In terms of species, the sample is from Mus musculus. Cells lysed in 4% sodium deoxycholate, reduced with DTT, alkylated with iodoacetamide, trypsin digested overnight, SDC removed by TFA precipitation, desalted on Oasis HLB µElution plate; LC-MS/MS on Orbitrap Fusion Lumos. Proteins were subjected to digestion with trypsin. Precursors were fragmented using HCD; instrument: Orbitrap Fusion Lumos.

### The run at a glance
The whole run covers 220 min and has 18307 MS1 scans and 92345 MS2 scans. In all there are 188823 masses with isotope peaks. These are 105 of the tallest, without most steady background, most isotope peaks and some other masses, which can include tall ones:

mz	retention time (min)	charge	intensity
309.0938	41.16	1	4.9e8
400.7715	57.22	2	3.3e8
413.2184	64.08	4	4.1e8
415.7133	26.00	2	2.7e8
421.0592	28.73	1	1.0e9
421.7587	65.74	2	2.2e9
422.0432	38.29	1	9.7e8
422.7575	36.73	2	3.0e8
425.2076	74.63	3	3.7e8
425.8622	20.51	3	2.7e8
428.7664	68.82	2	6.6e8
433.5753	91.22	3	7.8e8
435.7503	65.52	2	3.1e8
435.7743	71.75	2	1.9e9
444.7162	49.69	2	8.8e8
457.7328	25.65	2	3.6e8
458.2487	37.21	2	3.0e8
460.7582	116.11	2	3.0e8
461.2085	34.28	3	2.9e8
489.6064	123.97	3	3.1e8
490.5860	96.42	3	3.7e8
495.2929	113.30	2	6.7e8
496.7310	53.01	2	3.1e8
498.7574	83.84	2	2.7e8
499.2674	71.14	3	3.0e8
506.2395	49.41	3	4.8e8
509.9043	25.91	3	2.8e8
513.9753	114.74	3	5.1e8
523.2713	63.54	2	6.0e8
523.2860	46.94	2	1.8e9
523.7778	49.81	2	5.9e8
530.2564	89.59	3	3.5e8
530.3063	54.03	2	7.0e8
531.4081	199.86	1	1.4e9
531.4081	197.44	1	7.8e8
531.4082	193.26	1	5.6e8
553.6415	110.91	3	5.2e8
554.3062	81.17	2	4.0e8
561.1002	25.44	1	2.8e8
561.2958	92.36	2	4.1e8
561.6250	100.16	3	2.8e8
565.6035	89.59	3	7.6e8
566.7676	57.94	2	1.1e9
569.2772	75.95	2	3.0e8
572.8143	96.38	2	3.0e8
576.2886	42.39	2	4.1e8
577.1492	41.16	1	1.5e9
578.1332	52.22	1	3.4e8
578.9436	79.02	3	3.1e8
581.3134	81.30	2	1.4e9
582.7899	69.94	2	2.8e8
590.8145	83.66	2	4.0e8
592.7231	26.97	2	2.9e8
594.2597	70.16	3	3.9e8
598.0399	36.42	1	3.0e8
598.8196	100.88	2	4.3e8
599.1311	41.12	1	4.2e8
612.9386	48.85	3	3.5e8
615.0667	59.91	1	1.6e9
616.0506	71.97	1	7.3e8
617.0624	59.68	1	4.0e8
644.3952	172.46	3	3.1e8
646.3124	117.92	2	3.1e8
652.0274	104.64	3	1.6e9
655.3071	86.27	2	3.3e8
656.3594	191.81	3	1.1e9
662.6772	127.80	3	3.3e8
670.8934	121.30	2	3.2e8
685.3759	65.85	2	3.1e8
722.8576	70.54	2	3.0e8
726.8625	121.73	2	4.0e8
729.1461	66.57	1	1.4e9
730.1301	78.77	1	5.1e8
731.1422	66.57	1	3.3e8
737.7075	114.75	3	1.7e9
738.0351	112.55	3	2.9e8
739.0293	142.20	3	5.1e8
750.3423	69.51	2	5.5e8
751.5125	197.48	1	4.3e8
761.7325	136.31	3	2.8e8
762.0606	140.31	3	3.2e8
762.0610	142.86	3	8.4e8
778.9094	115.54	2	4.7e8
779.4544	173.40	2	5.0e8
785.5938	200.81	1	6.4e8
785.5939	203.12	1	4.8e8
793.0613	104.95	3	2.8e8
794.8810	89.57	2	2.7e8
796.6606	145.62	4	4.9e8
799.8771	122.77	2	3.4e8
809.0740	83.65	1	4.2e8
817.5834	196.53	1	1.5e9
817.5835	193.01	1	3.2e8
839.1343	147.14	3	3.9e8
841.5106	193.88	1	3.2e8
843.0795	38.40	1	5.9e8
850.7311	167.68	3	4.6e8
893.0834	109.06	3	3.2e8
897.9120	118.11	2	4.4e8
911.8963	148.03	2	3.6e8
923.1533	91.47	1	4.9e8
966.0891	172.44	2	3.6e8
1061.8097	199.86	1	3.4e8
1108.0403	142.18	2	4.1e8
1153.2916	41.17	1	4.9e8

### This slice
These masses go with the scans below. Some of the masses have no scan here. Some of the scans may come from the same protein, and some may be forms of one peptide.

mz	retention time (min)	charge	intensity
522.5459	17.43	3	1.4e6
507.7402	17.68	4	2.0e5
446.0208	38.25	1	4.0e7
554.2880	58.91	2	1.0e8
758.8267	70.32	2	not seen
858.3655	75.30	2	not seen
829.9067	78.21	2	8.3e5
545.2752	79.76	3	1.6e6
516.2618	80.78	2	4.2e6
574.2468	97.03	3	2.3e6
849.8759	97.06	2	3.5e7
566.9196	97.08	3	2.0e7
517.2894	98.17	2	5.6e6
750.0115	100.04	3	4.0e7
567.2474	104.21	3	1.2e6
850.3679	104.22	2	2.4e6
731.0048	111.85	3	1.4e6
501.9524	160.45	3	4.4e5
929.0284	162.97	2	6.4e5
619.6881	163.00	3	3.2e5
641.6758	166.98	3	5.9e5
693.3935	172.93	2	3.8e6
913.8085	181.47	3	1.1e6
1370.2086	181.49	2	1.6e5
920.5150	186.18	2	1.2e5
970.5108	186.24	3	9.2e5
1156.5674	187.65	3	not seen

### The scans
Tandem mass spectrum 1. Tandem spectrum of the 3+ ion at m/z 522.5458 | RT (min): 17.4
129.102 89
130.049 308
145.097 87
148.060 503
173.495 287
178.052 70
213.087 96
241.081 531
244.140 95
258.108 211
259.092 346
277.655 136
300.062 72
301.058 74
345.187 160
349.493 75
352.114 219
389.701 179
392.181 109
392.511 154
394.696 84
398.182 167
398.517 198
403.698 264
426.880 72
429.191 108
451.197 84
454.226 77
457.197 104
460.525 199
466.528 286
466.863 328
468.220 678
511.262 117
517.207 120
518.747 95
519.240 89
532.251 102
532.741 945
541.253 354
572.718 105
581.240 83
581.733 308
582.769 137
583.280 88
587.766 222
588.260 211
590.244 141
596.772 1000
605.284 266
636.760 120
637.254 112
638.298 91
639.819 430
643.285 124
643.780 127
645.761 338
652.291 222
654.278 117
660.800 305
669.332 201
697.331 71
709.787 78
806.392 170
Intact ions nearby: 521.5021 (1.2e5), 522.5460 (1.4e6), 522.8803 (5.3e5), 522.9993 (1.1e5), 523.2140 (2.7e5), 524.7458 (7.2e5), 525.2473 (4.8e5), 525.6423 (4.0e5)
Fragment assignments: {"y1 +E": 148.060, "b2 +SR": 244.140, "b3 +T": 345.187, "b9^2+": 517.207, "b10^2+ +E": 581.733, "b11^2+ +Q": 645.761, "b12^2+ +Q": 709.787, "y1-H2O": 130.049, "y2-H2O": 258.108, "y2-NH3": 259.092, "b5-H2O": 511.262, "b6-NH3": 583.280, "b7-H3PO4": 669.332, "b8-H3PO4": 806.392, "b8-H3PO4^2+": 403.698, "b9-H3PO4^2+": 468.220, "b10-H3PO4^2+": 532.741, "b10-H2O^2+": 572.718, "b11-H3PO4^2+": 596.772, "b12-H3PO4^2+": 660.800}
Assignment: SRTPSAS(+79.97)HEEQQE
Match confidence: 0.60
Alternative assignments: SRTPS(+79.97)ASHEEQQE, 0.35
Positional isomers that this scan does not fully resolve.

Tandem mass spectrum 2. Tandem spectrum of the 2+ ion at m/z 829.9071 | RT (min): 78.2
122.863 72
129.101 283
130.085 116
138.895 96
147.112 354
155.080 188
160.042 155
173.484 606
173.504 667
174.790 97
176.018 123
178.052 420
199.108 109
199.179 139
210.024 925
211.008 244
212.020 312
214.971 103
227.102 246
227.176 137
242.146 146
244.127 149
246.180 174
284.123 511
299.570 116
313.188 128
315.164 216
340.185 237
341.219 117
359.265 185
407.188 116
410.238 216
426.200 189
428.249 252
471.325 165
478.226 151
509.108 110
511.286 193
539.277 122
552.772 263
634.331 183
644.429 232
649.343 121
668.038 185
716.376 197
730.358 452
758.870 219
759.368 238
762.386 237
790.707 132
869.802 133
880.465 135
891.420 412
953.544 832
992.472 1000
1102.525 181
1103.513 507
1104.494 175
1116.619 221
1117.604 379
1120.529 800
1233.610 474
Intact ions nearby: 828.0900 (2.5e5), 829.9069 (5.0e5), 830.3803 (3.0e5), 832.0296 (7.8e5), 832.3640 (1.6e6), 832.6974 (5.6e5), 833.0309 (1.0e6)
Fragment assignments: {"y1 +K": 147.112, "y2 +V": 246.180, "y3 +I": 359.265, "y6 +C(+57.02)DQ": 762.386, "y7 +E": 891.420, "y8 +T": 992.472, "y9 +Q": 1120.529, "y10 +L": 1233.610, "y12^2+ +PE": 730.358, "y13^2+ +G": 758.870, "b5": 426.200, "b6 +L": 539.277, "y1-H2O": 129.101, "y1-NH3": 130.085, "y9-H2O": 1102.525, "y9-NH3": 1103.513, "b7-H2O": 649.343, "a6": 511.286, "internal GPE": 284.123, "internal PEL": 340.185, "y13^2+ 13C": 759.368}
Assignment: AAGPELQTEC(+57.02)DQIVK
Match confidence: 0.99
Alternative assignments: none
Another precursor seems to contribute: LINSLYPEGQAPVKK, 2+, precursor 828.97. Ions: b2 227.176, b3 341.219, b4 428.249, y4 471.325, y9 953.544

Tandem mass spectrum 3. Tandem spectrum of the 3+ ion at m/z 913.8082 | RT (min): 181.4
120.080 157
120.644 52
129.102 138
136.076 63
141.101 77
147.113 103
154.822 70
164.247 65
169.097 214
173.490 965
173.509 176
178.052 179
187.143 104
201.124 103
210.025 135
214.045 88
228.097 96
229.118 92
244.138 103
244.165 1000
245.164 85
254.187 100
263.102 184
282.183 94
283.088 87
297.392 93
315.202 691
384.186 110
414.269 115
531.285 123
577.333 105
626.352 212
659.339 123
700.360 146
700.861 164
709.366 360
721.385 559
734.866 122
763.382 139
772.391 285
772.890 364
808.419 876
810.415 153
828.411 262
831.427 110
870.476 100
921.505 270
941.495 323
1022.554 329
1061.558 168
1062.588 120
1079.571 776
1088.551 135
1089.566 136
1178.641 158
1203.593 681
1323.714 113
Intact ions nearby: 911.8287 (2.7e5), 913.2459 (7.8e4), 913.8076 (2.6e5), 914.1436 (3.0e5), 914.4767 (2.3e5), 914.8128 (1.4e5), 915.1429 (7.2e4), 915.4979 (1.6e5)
Fragment assignments: {"y1 +K": 147.113, "y2 +P": 244.165, "y3 +A": 315.202, "y4 +V": 414.269, "y5 +Y": 577.333, "y7 +GS": 721.385, "y8 +S": 808.419, "y9 +L": 921.505, "y10 +T": 1022.554, "y11 +G": 1079.571, "y12 +V": 1178.641, "b2 +AP": 169.097, "b3 +I": 282.183, "b7": 626.352, "b9 +SD": 828.411, "b10 +L": 941.495, "b11 +F": 1088.551, "b12 +D": 1203.593, "y1-H2O": 129.102, "y11-H2O": 1061.558, "y11-H2O^2+": 531.285, "a2": 141.101, "a3": 254.187, "internal IS": 201.124, "internal DL": 229.118, "internal FD": 263.102, "immonium F": 120.080, "immonium Y": 136.076}
Assignment: APISSGLSDLFDLTSGVGTLSGSYVAPK
Match confidence: 0.99
Alternative assignments: none

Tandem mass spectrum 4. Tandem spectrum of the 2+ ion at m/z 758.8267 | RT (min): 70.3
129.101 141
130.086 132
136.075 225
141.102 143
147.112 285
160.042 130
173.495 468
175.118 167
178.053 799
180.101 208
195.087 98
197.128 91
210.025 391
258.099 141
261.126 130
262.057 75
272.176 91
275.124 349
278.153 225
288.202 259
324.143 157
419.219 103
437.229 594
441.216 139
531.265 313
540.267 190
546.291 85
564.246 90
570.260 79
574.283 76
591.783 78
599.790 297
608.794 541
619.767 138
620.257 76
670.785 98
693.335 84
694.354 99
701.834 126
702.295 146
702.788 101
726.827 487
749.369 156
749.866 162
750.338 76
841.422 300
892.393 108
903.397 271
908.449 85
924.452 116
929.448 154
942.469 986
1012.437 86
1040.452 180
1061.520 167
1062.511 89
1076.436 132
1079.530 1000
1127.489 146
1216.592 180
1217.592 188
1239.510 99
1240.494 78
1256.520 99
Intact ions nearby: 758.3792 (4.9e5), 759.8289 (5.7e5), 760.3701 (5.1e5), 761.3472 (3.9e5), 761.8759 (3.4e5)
Fragment assignments: {"y1 +K": 147.112, "y2 +M": 278.153, "y3 +Y": 441.216, "y4 +E": 570.260, "y7 +GFE": 903.397, "y8 +H": 1040.452, "y9 +S": 1127.489, "y9^2+": 564.246, "y10 +E": 1256.520, "y11^2+ +M(+15.99)": 702.295, "b2 +LM(+15.99)": 261.126, "b9": 1076.436, "b10 +Y": 1239.510, "b10^2+": 620.257, "y1-H2O": 129.101, "y1-NH3": 130.086, "y10-H2O^2+": 619.767, "b2-CH4SO": 197.128, "b9-CH4SO": 1012.437, "precursor-CH4SO^2+": 726.827, "immonium Y": 136.075}
Assignment: LM(+15.99)ESHGFEEYMK
Match confidence: 0.99
Alternative assignments: none

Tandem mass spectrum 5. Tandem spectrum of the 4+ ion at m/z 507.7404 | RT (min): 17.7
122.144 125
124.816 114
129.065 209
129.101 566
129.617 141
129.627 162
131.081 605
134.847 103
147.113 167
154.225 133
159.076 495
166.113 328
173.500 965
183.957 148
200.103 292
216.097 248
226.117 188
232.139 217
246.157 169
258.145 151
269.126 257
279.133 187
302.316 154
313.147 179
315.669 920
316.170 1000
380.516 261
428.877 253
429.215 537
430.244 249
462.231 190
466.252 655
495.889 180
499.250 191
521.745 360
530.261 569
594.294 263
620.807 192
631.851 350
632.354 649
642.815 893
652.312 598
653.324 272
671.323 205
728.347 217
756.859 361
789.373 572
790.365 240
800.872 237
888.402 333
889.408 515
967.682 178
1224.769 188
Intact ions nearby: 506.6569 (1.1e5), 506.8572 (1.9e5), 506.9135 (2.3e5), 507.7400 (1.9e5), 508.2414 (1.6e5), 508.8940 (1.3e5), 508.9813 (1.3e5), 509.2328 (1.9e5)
Fragment assignments: {"y2 +GR": 232.139, "y4 +PH": 466.252, "y6 +GE": 652.312, "y7 +H": 789.373, "y10^2+ +AQA": 530.261, "y11^2+ +Q": 594.294, "y12^2+ +P": 642.815, "y12^3+": 428.877, "y13^2+ +G": 671.323, "y15^2+ +GG": 728.347, "y16^2+ +G": 756.859, "b2 +SA": 159.076, "b3 +G": 216.097, "b6 +AAA": 429.215, "y10-NH3^2+": 521.745, "b4-H2O": 269.126, "a2": 131.081, "internal AG": 129.065, "internal QA": 200.103, "internal PQ": 226.117}
Assignment: SAGAAASGGGGPQAQAHGEPHGR
Match confidence: 0.99
Alternative assignments: none

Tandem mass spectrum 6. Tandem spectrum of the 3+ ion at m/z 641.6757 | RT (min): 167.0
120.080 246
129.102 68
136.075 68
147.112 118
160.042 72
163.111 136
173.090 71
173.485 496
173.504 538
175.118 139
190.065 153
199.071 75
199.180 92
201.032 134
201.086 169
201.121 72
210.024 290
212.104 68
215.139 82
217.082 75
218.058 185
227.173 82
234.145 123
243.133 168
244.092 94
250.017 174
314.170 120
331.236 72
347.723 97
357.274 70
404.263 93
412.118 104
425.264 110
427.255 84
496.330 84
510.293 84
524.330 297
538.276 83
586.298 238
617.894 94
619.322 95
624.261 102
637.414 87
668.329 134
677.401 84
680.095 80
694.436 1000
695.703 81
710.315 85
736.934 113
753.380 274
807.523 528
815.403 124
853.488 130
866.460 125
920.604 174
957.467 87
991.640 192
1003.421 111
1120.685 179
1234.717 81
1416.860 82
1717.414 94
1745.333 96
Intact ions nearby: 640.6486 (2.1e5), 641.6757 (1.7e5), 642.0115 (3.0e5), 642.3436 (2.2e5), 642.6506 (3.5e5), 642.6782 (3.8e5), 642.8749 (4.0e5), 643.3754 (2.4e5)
Fragment assignments: {"y1 +R": 175.118, "y3 +HL": 425.264, "y4 +V": 524.330, "y5 +I": 637.414, "y6 +G": 694.436, "y6^2+": 347.723, "y7 +L": 807.523, "y7^2+": 404.263, "y8 +I": 920.604, "y9 +A": 991.640, "y9^2+": 496.330, "y10 +E": 1120.685, "y15^2+": 853.488, "b2 +GC(+57.02)": 218.058, "b9": 1003.421, "y6-NH3": 677.401, "y13-NH3^2+": 736.934, "a2": 190.065, "internal LEA": 314.170, "internal LEAI": 427.255}
Assignment: GC(+57.02)SEQQLEAILGIVHLR
Match confidence: 0.99
Alternative assignments: none

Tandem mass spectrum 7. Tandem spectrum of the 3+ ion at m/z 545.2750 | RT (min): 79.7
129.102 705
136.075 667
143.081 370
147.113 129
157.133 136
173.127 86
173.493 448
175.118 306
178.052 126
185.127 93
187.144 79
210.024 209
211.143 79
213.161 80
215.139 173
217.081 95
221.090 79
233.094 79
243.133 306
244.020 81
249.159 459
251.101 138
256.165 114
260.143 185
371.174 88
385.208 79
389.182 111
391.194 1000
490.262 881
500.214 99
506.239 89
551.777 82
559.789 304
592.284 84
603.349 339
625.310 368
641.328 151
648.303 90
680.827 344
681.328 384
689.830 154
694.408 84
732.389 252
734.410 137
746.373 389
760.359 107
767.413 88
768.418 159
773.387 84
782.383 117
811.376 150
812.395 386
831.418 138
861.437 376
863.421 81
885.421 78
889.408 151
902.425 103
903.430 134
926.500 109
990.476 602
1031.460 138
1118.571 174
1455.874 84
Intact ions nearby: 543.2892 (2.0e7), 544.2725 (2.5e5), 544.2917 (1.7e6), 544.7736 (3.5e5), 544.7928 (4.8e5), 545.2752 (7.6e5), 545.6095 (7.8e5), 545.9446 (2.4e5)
Fragment assignments: {"y1 +R": 175.118, "y3 +SE": 391.194, "y4 +V": 490.262, "y5 +L": 603.349, "y6 +E": 732.389, "y7 +E": 861.437, "y8 +E": 990.476, "y9 +K": 1118.571, "y9^2+": 559.789, "y10^2+ +M": 625.310, "y11^2+ +E": 689.830, "y12^2+ +L": 746.373, "b2 +AA": 143.081, "b3 +L": 256.165, "b4 +E": 385.208, "b7 +MKE": 773.387, "b8 +E": 902.425, "y11-H2O^2+": 680.827, "internal AL-CO": 157.133, "internal AL": 185.127, "internal LV": 213.161, "internal LE-CO": 215.139, "internal SE": 217.081, "internal LE": 243.133, "internal MK": 260.143, "y11-H2O^2+ 13C": 681.328}
Assignment: AALEMKEEELVSER
Match confidence: 0.99
Alternative assignments: none

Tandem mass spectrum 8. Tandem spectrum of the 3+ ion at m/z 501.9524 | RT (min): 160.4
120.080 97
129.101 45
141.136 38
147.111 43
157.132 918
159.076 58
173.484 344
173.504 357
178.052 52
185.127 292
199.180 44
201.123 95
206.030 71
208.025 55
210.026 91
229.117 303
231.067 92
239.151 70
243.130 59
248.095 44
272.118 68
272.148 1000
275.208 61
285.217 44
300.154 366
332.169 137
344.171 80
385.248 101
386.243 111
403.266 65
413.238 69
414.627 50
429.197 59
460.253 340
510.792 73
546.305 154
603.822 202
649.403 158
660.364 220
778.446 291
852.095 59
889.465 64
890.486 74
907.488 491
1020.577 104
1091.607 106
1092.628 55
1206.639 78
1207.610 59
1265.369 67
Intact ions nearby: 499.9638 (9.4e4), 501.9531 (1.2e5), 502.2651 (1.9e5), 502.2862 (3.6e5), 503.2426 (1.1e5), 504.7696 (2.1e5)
Fragment assignments: {"y1 +K": 147.111, "y2 +K": 275.208, "y3 +Q": 403.266, "y5 +FV": 649.403, "y6 +E": 778.446, "y7 +E": 907.488, "y8 +I": 1020.577, "y8^2+": 510.792, "y9 +A": 1091.607, "y9^2+": 546.305, "y10 +D": 1206.639, "y10^2+": 603.822, "y11^2+ +I": 660.364, "b2 +AI": 185.127, "b4 +ID": 413.238, "y1-H2O": 129.101, "y3-NH3": 386.243, "y7-H2O": 889.465, "a2": 157.132, "internal ID-CO": 201.123, "internal ID": 229.117, "internal IDA": 300.154, "internal DAIE": 429.197, "immonium F": 120.080}
Assignment: AIIDAIEEFVQKK
Match confidence: 0.99
Alternative assignments: none

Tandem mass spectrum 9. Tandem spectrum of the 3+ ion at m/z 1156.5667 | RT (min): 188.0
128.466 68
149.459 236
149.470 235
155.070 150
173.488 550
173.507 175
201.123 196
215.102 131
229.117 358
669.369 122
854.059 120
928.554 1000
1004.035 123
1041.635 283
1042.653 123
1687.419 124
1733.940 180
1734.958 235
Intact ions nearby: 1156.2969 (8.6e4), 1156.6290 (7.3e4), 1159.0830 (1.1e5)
Fragment assignments: nothing assigned
Assignment: no confident match

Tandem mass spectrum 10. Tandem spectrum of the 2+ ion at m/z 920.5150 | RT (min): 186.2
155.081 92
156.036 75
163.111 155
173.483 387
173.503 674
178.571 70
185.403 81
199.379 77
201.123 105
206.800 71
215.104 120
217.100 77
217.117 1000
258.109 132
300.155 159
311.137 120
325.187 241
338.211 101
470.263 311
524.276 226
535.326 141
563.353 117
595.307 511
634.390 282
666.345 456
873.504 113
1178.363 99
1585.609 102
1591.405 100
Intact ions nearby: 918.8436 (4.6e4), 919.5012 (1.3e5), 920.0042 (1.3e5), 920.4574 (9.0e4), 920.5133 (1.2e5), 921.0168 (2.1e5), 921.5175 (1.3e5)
Fragment assignments: {"y2 +PT": 217.117, "y5 +PGV": 470.263, "b3 +(-17.03)-QIL": 338.211, "b5 +GE": 524.276, "b6 +A": 595.307, "b7 +A": 666.345, "internal PG": 155.081, "internal GEA": 258.109, "internal LGE": 300.155, "internal PVQ": 325.187, "internal PVQPL": 535.326, "internal PLVPGV": 563.353, "internal PVQPLV": 634.390}
Assignment: (-17.03)-QILGEAAAPVQPLVPGVPT
Match confidence: 0.90
Alternative assignments: none

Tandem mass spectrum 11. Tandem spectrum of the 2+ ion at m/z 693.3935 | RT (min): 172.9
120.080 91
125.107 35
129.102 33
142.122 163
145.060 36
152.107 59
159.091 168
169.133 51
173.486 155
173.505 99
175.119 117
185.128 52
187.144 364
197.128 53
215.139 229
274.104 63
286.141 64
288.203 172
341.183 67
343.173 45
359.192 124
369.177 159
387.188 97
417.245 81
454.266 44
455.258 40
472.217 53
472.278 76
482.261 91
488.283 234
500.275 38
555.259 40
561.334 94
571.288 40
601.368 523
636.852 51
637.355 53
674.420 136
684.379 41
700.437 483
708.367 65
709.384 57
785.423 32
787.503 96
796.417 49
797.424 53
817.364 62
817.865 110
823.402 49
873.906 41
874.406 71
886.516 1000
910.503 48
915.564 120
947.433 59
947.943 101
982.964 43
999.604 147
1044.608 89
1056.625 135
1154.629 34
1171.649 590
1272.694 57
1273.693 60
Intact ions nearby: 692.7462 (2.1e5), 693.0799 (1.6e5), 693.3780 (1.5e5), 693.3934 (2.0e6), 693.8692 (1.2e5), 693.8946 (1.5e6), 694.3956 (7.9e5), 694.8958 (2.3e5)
Fragment assignments: {"y1 +R": 175.119, "y2 +L": 288.203, "y3 +E": 417.245, "y4 +A": 488.283, "y5 +L": 601.368, "y6 +V": 700.437, "y7 +W": 886.516, "y8 +I": 999.604, "y9 +G": 1056.625, "y10 +N(+0.98)": 1171.649, "y11 +T": 1272.694, "y11^2+": 636.852, "b2 +LT": 215.139, "b4 +N(+0.98)G": 387.188, "b5 +I": 500.275, "b7 +WV": 785.423, "y10-NH3": 1154.629, "b2-H2O": 197.128, "b4-H2O": 369.177, "b5-H2O": 482.261, "a2": 187.144, "a4": 359.192, "a5": 472.278, "internal LA": 185.128, "internal TN(+0.98)G": 274.104, "internal N(+0.98)GI": 286.141, "internal N(+0.98)GIW": 472.217, "immonium W": 159.091, "y11^2+ 13C": 637.355, "y11 13C": 1273.693}
Assignment: LTN(+0.98)GIWVLAELR
Match confidence: 0.99
Alternative assignments: none

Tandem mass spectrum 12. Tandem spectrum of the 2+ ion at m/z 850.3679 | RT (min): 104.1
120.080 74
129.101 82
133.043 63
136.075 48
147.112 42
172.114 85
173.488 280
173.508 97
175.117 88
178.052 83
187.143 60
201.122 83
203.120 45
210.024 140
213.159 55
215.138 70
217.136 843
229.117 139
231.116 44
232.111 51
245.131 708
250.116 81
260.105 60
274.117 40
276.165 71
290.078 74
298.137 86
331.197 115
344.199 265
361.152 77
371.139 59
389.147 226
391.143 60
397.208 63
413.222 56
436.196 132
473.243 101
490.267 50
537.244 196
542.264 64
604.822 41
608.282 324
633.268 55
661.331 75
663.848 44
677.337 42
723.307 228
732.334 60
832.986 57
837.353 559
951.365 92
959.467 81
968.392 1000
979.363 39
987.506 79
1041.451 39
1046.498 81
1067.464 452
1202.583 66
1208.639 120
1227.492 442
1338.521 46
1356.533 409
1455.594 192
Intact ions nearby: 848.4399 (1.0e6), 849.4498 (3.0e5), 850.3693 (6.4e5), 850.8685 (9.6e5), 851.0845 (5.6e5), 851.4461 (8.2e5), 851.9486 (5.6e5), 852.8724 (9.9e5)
Fragment assignments: {"y1 +R": 175.117, "y2 +T": 276.165, "y3 +C(+57.02)": 436.196, "y4 +T": 537.244, "y5 +A": 608.282, "y6 +N(+0.98)": 723.307, "y7 +N": 837.353, "y8 +M": 968.392, "y9 +V": 1067.464, "y10 +C(+57.02)": 1227.492, "y11 +E": 1356.533, "y12 +V": 1455.594, "b2 +MI": 245.131, "b3 +V": 344.199, "b4 +E": 473.243, "b5 +C(+57.02)": 633.268, "b6 +V": 732.334, "y8-NH3": 951.365, "y11-H2O": 1338.521, "a2": 217.136, "internal VE-CO": 201.122, "internal VM-CO": 203.120, "internal IV": 213.159, "internal VE": 229.117, "internal VM": 231.116, "internal C(+57.02)V-CO": 232.111, "internal C(+57.02)V": 260.105, "internal EC(+57.02)": 290.078, "internal VEC(+57.02)-H2O": 371.139, "internal VEC(+57.02)": 389.147, "internal C(+57.02)VM": 391.143, "immonium C(cam)": 133.043}
Assignment: MIVEC(+57.02)VMNN(+0.98)ATC(+57.02)TR
Match confidence: 0.99
Alternative assignments: none

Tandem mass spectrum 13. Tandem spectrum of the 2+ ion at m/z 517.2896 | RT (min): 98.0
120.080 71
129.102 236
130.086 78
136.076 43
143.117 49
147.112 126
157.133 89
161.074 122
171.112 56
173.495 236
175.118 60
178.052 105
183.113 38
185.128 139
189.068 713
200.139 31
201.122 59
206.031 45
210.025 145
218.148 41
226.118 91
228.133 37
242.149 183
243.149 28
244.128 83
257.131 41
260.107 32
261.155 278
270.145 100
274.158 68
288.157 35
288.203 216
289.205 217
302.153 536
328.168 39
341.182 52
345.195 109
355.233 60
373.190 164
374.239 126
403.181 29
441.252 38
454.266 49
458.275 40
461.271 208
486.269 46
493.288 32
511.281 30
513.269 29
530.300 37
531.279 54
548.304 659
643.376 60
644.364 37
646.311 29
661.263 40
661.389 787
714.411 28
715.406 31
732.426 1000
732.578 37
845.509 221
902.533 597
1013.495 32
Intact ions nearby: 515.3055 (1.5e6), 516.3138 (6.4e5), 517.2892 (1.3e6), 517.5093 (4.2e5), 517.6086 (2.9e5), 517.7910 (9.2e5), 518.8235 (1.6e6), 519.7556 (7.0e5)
Fragment assignments: {"y1 +K": 147.112, "y2 +N": 261.155, "y3 +L": 374.239, "y4 +S": 461.271, "y5 +S": 548.304, "y6 +L": 661.389, "y7 +A": 732.426, "y8 +L": 845.509, "y9 +G": 902.533, "b2 +MG": 189.068, "b3 +L": 302.153, "b4 +A": 373.190, "b5 +L": 486.269, "y1-H2O": 129.102, "y1-NH3": 130.086, "y2-NH3": 244.128, "y5-H2O": 530.300, "y5-NH3": 531.279, "y6-H2O": 643.376, "y6-NH3": 644.364, "y7-H2O": 714.411, "y7-NH3": 715.406, "a2": 161.074, "a3": 274.158, "a4": 345.195, "internal GL-CO": 143.117, "internal LA-CO": 157.133, "internal GL": 171.112, "internal LS-H2O": 183.113, "internal LA": 185.128, "internal LN-CO": 200.139, "internal LS": 201.122, "internal LN": 228.133, "internal GLA": 242.149, "internal LSS-H2O": 270.145, "internal LSS": 288.157, "internal GLAL": 355.233}
Assignment: MGLALSSLNK
Match confidence: 0.99
Alternative assignments: none

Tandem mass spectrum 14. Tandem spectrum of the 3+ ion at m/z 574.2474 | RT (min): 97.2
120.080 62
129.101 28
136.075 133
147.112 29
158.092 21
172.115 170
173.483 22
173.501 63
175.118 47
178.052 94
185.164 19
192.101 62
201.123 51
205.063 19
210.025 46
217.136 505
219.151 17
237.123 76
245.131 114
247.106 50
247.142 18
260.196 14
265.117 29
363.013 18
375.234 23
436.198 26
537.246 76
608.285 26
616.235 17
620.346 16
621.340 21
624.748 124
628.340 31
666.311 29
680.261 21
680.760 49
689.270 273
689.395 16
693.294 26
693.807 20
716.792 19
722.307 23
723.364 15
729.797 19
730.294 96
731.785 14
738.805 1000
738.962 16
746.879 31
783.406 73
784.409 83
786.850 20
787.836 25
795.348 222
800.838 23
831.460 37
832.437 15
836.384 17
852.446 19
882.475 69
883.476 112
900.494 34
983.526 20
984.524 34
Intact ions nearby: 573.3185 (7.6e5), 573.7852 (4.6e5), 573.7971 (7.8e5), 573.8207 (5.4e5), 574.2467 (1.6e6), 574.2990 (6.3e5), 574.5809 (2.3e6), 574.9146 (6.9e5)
Relative to scan 12, this peptide measures about 21.00 Da heavier. Shared peaks include scan 12's b2, y1, y3, y4 and y5.
Fragment assignments: {"y1 +R": 175.118, "y3 +C(+57.02)T": 436.198, "y4 +T": 537.246, "y5 +A": 608.285, "y11^2+": 689.270, "y12^2+ +V": 738.805, "y13^2+ +I": 795.348, "b2 +MI": 245.131, "y1-NH3": 158.092, "y11-H2O^2+": 680.261, "y11-NH3^2+": 680.760, "y12-H2O^2+": 729.797, "y12-NH3^2+": 730.294, "a2": 217.136}
Assignment: MIVEC(+57.02)VMNNATC(+57.02)TR, carrying a sodium ion in place of a proton (+21.982 Da) at an undetermined site
Match confidence: 0.90
Alternative assignments: none

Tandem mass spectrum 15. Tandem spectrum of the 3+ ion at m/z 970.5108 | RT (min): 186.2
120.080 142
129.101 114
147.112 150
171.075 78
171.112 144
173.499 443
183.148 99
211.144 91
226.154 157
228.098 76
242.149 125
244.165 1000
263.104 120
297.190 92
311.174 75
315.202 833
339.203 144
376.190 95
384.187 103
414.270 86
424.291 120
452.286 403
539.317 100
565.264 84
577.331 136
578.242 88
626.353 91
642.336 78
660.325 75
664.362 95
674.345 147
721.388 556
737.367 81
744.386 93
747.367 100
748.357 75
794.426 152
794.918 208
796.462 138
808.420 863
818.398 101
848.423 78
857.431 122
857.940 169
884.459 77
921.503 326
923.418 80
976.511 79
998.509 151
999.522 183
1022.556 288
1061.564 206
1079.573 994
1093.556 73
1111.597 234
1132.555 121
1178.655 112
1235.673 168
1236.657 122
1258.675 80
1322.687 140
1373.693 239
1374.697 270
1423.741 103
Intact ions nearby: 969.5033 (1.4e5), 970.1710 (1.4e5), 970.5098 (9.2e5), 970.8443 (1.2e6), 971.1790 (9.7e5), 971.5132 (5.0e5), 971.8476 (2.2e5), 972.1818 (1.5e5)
Compared with scan 3, the neutral mass is about 170.11 Da heavier. Shared peaks include scan 3's y4, y5, y7, y8, y9, y10, y11 and y12. Shifted by that mass: that scan's b2 to 339.203 (b4 here), b3 to 452.286 (b5 here), b7 to 796.462 (b9 here), b9 to 998.509 (b11 here), b10 to 1111.597 (b12 here).
Fragment assignments: {"y1 +K": 147.112, "y2 +P": 244.165, "y3 +A": 315.202, "y4 +V": 414.270, "y5 +Y": 577.331, "y6 +S": 664.362, "y7 +G": 721.388, "y8 +S": 808.420, "y9 +L": 921.503, "y10 +T": 1022.556, "y11 +G": 1079.573, "y12 +V": 1178.655, "y13 +G": 1235.673, "y14 +S": 1322.687, "y15 +T": 1423.741, "b2 +LG": 171.112, "b3 +A": 242.149, "b4 +P": 339.203, "b5 +I": 452.286, "b6 +S": 539.317, "b7 +S": 626.353, "b9 +GL": 796.462, "b11 +SD": 998.509, "b12 +L": 1111.597, "b13 +F": 1258.675, "b14 +D": 1373.693, "y1-H2O": 129.101, "y2-H2O": 226.154, "y3-H2O": 297.190, "y11-H2O": 1061.564, "a5": 424.291, "internal PI-CO": 183.148, "internal PI": 211.144, "internal FD": 263.104, "immonium F": 120.080, "b14 13C": 1374.697}
Assignment: LGAPISSGLSDLFDLTSGVGTLSGSYVAPK
Match confidence: 0.99
Alternative assignments: none

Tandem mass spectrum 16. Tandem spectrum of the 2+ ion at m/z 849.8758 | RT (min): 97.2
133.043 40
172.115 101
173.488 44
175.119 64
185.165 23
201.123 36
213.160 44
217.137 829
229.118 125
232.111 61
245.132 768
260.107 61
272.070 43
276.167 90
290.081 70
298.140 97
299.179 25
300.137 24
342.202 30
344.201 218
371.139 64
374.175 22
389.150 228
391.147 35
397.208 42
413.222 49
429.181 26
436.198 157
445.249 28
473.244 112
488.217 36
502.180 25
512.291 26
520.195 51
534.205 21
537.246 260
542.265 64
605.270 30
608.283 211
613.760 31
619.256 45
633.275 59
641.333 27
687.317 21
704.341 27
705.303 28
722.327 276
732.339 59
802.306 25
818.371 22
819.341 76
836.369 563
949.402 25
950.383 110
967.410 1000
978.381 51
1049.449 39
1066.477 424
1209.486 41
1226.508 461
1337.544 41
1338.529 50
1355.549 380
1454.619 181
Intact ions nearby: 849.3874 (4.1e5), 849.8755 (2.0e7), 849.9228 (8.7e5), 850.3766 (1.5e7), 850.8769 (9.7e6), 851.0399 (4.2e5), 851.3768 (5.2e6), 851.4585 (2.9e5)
Relative to scan 12, this peptide measures about 0.98 Da lighter. Shared peaks include scan 12's b4, b5, b6, y1, y2, y3, y4 and y5. Moved by the same mass: scan 12's y6 to 722.327, y7 to 836.369, y8 to 967.410, y9 to 1066.477, y10 to 1226.508.
Fragment assignments: {"y1 +R": 175.119, "y2 +T": 276.167, "y3 +C(+57.02)": 436.198, "y4 +T": 537.246, "y5 +A": 608.283, "y6 +N": 722.327, "y7 +N": 836.369, "y8 +M": 967.410, "y9 +V": 1066.477, "y10 +C(+57.02)": 1226.508, "y10^2+": 613.760, "y11 +E": 1355.549, "y12 +V": 1454.619, "b2 +MI": 245.132, "b3 +V": 344.201, "b4 +E": 473.244, "b5 +C(+57.02)": 633.275, "b6 +V": 732.339, "y6-NH3": 705.303, "y7-NH3": 819.341, "y8-H2O": 949.402, "y8-NH3": 950.383, "y9-NH3": 1049.449, "y10-NH3": 1209.486, "y11-H2O": 1337.544, "y11-NH3": 1338.529, "a2": 217.137, "a4": 445.249, "internal IV-CO": 185.165, "internal VE-CO": 201.123, "internal IV": 213.160, "internal VE": 229.118, "internal C(+57.02)V-CO": 232.111, "internal C(+57.02)V": 260.107, "internal EC(+57.02)-H2O": 272.070, "internal EC(+57.02)": 290.081, "internal IVE": 342.202, "internal VEC(+57.02)-H2O": 371.139, "internal VEC(+57.02)": 389.150, "internal C(+57.02)VM": 391.147, "internal VEC(+57.02)V": 488.217, "immonium C(cam)": 133.043}
Assignment: MIVEC(+57.02)VMNNATC(+57.02)TR
Match confidence: 0.99
Alternative assignments: none

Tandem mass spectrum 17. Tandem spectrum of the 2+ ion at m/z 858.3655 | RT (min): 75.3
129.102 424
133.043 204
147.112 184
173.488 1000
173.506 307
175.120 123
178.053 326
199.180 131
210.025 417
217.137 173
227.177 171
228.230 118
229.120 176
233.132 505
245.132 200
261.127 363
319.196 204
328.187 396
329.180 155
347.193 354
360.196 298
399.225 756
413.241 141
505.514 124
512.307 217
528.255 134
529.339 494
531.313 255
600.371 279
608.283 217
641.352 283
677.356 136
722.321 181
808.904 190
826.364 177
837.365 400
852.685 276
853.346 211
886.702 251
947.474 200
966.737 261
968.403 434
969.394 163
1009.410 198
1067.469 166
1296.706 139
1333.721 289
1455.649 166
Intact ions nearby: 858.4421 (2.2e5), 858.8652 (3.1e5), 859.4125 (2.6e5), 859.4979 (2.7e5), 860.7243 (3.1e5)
Against scan 12, the neutral mass is about 16.00 Da heavier. Shared peaks include scan 12's y1, y5, y7, y8 and y9. Shifted by that mass: scan 12's b2 to 261.127, b3 to 360.196.
Fragment assignments: {"y1 +R": 175.120, "y5": 608.283, "y6 +N": 722.321, "y7 +N(+0.98)": 837.365, "y8 +M": 968.403, "y9 +V": 1067.469, "b2 +M(+15.99)I": 261.127, "b3 +V": 360.196, "a2": 233.132, "precursor-CH4SO^2+": 826.364, "immonium C(cam)": 133.043}
Assignment: M(+15.99)IVEC(+57.02)VMN(+0.98)NATC(+57.02)TR
Match confidence: 0.80
Alternative assignments: M(+15.99)IVEC(+57.02)VMNN(+0.98)ATC(+57.02)TR, 0.15
Positional isomers that this scan does not fully resolve.

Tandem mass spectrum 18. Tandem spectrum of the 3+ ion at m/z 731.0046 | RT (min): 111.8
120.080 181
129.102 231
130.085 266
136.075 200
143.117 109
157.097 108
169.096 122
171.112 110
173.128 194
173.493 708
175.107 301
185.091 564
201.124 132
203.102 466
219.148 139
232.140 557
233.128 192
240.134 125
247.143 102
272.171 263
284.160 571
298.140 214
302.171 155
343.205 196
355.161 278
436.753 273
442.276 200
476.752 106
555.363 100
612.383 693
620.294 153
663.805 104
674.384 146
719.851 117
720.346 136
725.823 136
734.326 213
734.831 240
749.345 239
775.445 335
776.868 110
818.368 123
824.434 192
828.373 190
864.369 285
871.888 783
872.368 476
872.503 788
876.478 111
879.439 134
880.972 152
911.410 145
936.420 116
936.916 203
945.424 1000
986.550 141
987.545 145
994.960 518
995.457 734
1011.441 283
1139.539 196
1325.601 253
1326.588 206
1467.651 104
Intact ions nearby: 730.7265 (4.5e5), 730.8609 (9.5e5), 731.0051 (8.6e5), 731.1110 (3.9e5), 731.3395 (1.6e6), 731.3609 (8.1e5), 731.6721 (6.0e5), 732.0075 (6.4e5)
Fragment assignments: {"y2 +GR": 232.140, "y6": 620.294, "y7 +E": 749.345, "y8 +D": 864.369, "y9 +F": 1011.441, "y10 +K": 1139.539, "y12 +GE": 1325.601, "y13^2+ +L": 719.851, "y14^2+ +N": 776.868, "y15^2+ +C": 828.373, "y16^2+ +S": 871.888, "y17^2+ +F": 945.424, "y18^2+ +V": 994.960, "b2 +TT": 203.102, "b3 +V": 302.171, "y17-H2O^2+": 936.420, "y17-NH3^2+": 936.916, "b2-H2O": 185.091, "b3-H2O": 284.160, "a2": 175.107, "internal LG-CO": 143.117, "internal LG": 171.112, "internal TV-CO": 173.128, "internal TV": 201.124, "internal VF-CO": 219.148, "internal VF": 247.143, "immonium F": 120.080, "y18^2+ 13C": 995.457}
Assignment: TTVFSCNLGEKFDETTADGR
Match confidence: 0.99
Alternative assignments: none

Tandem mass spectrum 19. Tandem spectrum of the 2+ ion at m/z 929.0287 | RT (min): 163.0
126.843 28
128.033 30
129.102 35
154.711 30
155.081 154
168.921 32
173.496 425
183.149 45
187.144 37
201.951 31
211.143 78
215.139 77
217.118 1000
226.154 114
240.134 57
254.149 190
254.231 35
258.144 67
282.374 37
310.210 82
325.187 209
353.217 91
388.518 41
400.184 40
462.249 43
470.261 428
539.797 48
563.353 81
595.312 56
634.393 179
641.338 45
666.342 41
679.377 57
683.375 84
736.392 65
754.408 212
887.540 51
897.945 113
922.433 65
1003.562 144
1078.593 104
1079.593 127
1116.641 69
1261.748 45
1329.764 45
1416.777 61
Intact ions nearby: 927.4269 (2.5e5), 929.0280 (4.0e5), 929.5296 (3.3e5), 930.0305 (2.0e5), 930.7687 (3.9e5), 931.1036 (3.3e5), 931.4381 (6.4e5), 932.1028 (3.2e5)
Compared with scan 10, this peptide measures about 17.03 Da heavier. The peaks in common include that scan's y2 and y5. Moved by the same mass: scan 10's b7 to 683.375.
Fragment assignments: {"y2 +PT": 217.118, "y5 +PGV": 470.261, "b7": 683.375, "b8 +A": 754.408, "b11 +PVQ": 1078.593, "b6-NH3": 595.312, "b7-NH3": 666.342, "b8-H2O": 736.392, "internal AAP": 240.134, "internal VPG": 254.149, "internal PVQ": 325.187, "internal VPGV": 353.217, "internal PLVPGV": 563.353, "internal PVQPLV": 634.393, "b11 13C": 1079.593}
Assignment: QILGEAAAPVQPLVPGVPT
Match confidence: 0.90
Alternative assignments: none

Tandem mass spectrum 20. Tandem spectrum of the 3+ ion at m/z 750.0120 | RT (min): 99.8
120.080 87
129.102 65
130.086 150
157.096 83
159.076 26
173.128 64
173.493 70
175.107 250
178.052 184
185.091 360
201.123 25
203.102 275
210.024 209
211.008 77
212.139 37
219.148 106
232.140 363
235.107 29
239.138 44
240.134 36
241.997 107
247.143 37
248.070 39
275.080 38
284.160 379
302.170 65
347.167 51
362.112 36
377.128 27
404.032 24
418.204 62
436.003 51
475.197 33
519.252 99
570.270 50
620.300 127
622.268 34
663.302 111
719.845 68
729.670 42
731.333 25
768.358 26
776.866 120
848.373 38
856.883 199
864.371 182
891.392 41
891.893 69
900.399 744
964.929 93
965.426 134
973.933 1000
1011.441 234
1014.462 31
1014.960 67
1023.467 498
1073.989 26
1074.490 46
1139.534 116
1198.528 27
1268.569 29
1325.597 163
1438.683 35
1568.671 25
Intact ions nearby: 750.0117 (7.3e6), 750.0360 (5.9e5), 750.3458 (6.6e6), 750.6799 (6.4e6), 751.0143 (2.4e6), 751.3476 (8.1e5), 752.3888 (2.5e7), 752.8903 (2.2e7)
Against scan 18, the neutral mass is about 57.02 Da heavier. Recurring here: that scan's y2, y6, y8, y9, y10, y12, y13^2+ and y14^2+. Shifted by that mass, divided by the ion's charge: that scan's y15^2+ to 856.883, y16^2+ to 900.399, y17^2+ to 973.933, y18^2+ to 1023.467.
Fragment assignments: {"y2 +GR": 232.140, "y3 +D": 347.167, "y4 +A": 418.204, "y5 +T": 519.252, "y6 +T": 620.300, "y8 +DE": 864.371, "y9 +F": 1011.441, "y10 +K": 1139.534, "y10^2+": 570.270, "y11 +E": 1268.569, "y12 +G": 1325.597, "y12^2+": 663.302, "y13 +L": 1438.683, "y13^2+": 719.845, "y14^2+ +N": 776.866, "y15^2+ +C(+57.02)": 856.883, "y16^2+ +S": 900.399, "y17^2+ +F": 973.933, "y18^2+ +V": 1023.467, "y19^2+ +T": 1073.989, "b2 +TT": 203.102, "b3 +V": 302.170, "y7-H2O": 731.333, "y14-NH3^2+": 768.358, "y15-NH3^2+": 848.373, "y16-H2O^2+": 891.392, "y16-NH3^2+": 891.893, "y17-H2O^2+": 964.929, "y17-NH3^2+": 965.426, "y18-H2O^2+": 1014.462, "y18-NH3^2+": 1014.960, "b2-H2O": 185.091, "b3-H2O": 284.160, "a2": 175.107, "internal TV-CO": 173.128, "internal TV": 201.123, "internal VF-CO": 219.148, "internal FS": 235.107, "internal VF": 247.143, "internal SC(+57.02)": 248.070, "internal C(+57.02)N": 275.080, "internal SC(+57.02)N": 362.112, "internal SC(+57.02)NL": 475.197, "immonium F": 120.080, "y19^2+ 13C": 1074.490}
Assignment: TTVFSC(+57.02)NLGEKFDETTADGR
Match confidence: 0.99
Alternative assignments: none

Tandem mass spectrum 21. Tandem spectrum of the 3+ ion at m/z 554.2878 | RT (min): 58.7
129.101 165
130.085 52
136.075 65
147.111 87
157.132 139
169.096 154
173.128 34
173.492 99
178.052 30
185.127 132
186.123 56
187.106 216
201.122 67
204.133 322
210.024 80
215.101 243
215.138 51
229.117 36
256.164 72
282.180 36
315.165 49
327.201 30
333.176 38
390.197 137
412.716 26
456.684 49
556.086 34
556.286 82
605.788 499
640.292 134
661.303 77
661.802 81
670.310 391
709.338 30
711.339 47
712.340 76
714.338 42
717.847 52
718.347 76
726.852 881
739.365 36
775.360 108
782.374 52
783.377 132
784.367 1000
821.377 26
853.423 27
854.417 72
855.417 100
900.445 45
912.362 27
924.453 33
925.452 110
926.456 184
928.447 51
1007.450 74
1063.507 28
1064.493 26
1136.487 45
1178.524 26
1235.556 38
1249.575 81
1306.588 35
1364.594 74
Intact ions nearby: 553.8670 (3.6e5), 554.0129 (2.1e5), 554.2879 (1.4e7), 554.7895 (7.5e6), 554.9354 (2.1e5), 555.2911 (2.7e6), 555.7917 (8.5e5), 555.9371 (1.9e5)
Fragment assignments: {"b4": 327.201, "a2": 129.101, "a3": 186.123, "immonium Y": 136.075}
Assignment: GVGLGSGAPGSLPC(+57.02)YLR
Match confidence: 0.60
Alternative assignments: none

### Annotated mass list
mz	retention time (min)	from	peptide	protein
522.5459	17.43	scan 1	SRTPSAS(+79.97)HEEQQE (site uncertain)	Sgta
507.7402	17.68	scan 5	SAGAAASGGGGPQAQAHGEPHGR	Mepce
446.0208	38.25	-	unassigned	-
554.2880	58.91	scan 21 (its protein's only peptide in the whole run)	GVGLGSGAPGSLPC(+57.02)YLR (uncertain)	Paqr4, if the peptide is right (rests on one peptide)
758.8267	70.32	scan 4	LM(+15.99)ESHGFEEYMK	Fabp5
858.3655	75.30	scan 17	M(+15.99)IVEC(+57.02)VMN(+0.98)NATC(+57.02)TR (site uncertain)	Fabp5
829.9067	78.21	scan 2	AAGPELQTEC(+57.02)DQIVK	Parp14
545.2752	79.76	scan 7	AALEMKEEELVSER	Abcd1
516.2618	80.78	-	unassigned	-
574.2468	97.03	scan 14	MIVEC(+57.02)VMNNATC(+57.02)TR + a sodium ion in place of a proton (+21.982 Da) (site open)	Fabp5
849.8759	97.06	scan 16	MIVEC(+57.02)VMNNATC(+57.02)TR	Fabp5
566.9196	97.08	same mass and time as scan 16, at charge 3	MIVEC(+57.02)VMNNATC(+57.02)TR	Fabp5
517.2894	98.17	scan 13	MGLALSSLNK	Sgta
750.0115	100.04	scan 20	TTVFSC(+57.02)NLGEKFDETTADGR	Fabp5
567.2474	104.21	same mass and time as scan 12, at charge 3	MIVEC(+57.02)VMNN(+0.98)ATC(+57.02)TR	Fabp5
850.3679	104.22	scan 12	MIVEC(+57.02)VMNN(+0.98)ATC(+57.02)TR	Fabp5
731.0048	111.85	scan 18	TTVFSCNLGEKFDETTADGR	Fabp5
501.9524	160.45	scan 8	AIIDAIEEFVQKK	Parp14
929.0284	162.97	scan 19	QILGEAAAPVQPLVPGVPT	Abcd1
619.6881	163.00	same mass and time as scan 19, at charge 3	QILGEAAAPVQPLVPGVPT	Abcd1
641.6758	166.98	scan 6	GC(+57.02)SEQQLEAILGIVHLR	Abcd1
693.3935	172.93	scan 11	LTN(+0.98)GIWVLAELR	Ap1b1
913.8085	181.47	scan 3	APISSGLSDLFDLTSGVGTLSGSYVAPK	Ap1b1
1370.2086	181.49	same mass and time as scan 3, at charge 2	APISSGLSDLFDLTSGVGTLSGSYVAPK	Ap1b1
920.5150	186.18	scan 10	(-17.03)-QILGEAAAPVQPLVPGVPT	Abcd1
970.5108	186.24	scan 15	LGAPISSGLSDLFDLTSGVGTLSGSYVAPK	Ap1b1
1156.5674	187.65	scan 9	unassigned	-

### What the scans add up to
- Scans 1 and 13: 2 peptides of Small glutamine-rich tetratricopeptide repeat-containing protein alpha (Sgta, Q8BJU0). These scans cover residues 166-175 and 303-315 of its 315 residues.
- Scans 2 and 8: 2 peptides of Protein mono-ADP-ribosyltransferase PARP14 (Parp14, Q2EMV9). These scans cover residues 851-865 and 1357-1369 of its 1817 residues.
- Scans 3, 11 and 15: 3 peptides of AP-1 complex subunit beta-1 (Ap1b1, O35643). These scans cover residues 688-717 and 899-910 of its 943 residues.
- Scans 4, 12, 14, 16, 17, 18 and 20: 3 peptides of Fatty acid-binding protein 5 (Fabp5, Q05816). These scans cover residues 13-24, 62-81 and 116-129 of its 135 residues.
- Scans 6, 7, 10 and 19: 3 peptides of ATP-binding cassette sub-family D member 1 (Abcd1, P48410). These scans cover residues 368-381, 570-586 and 718-736 of its 736 residues.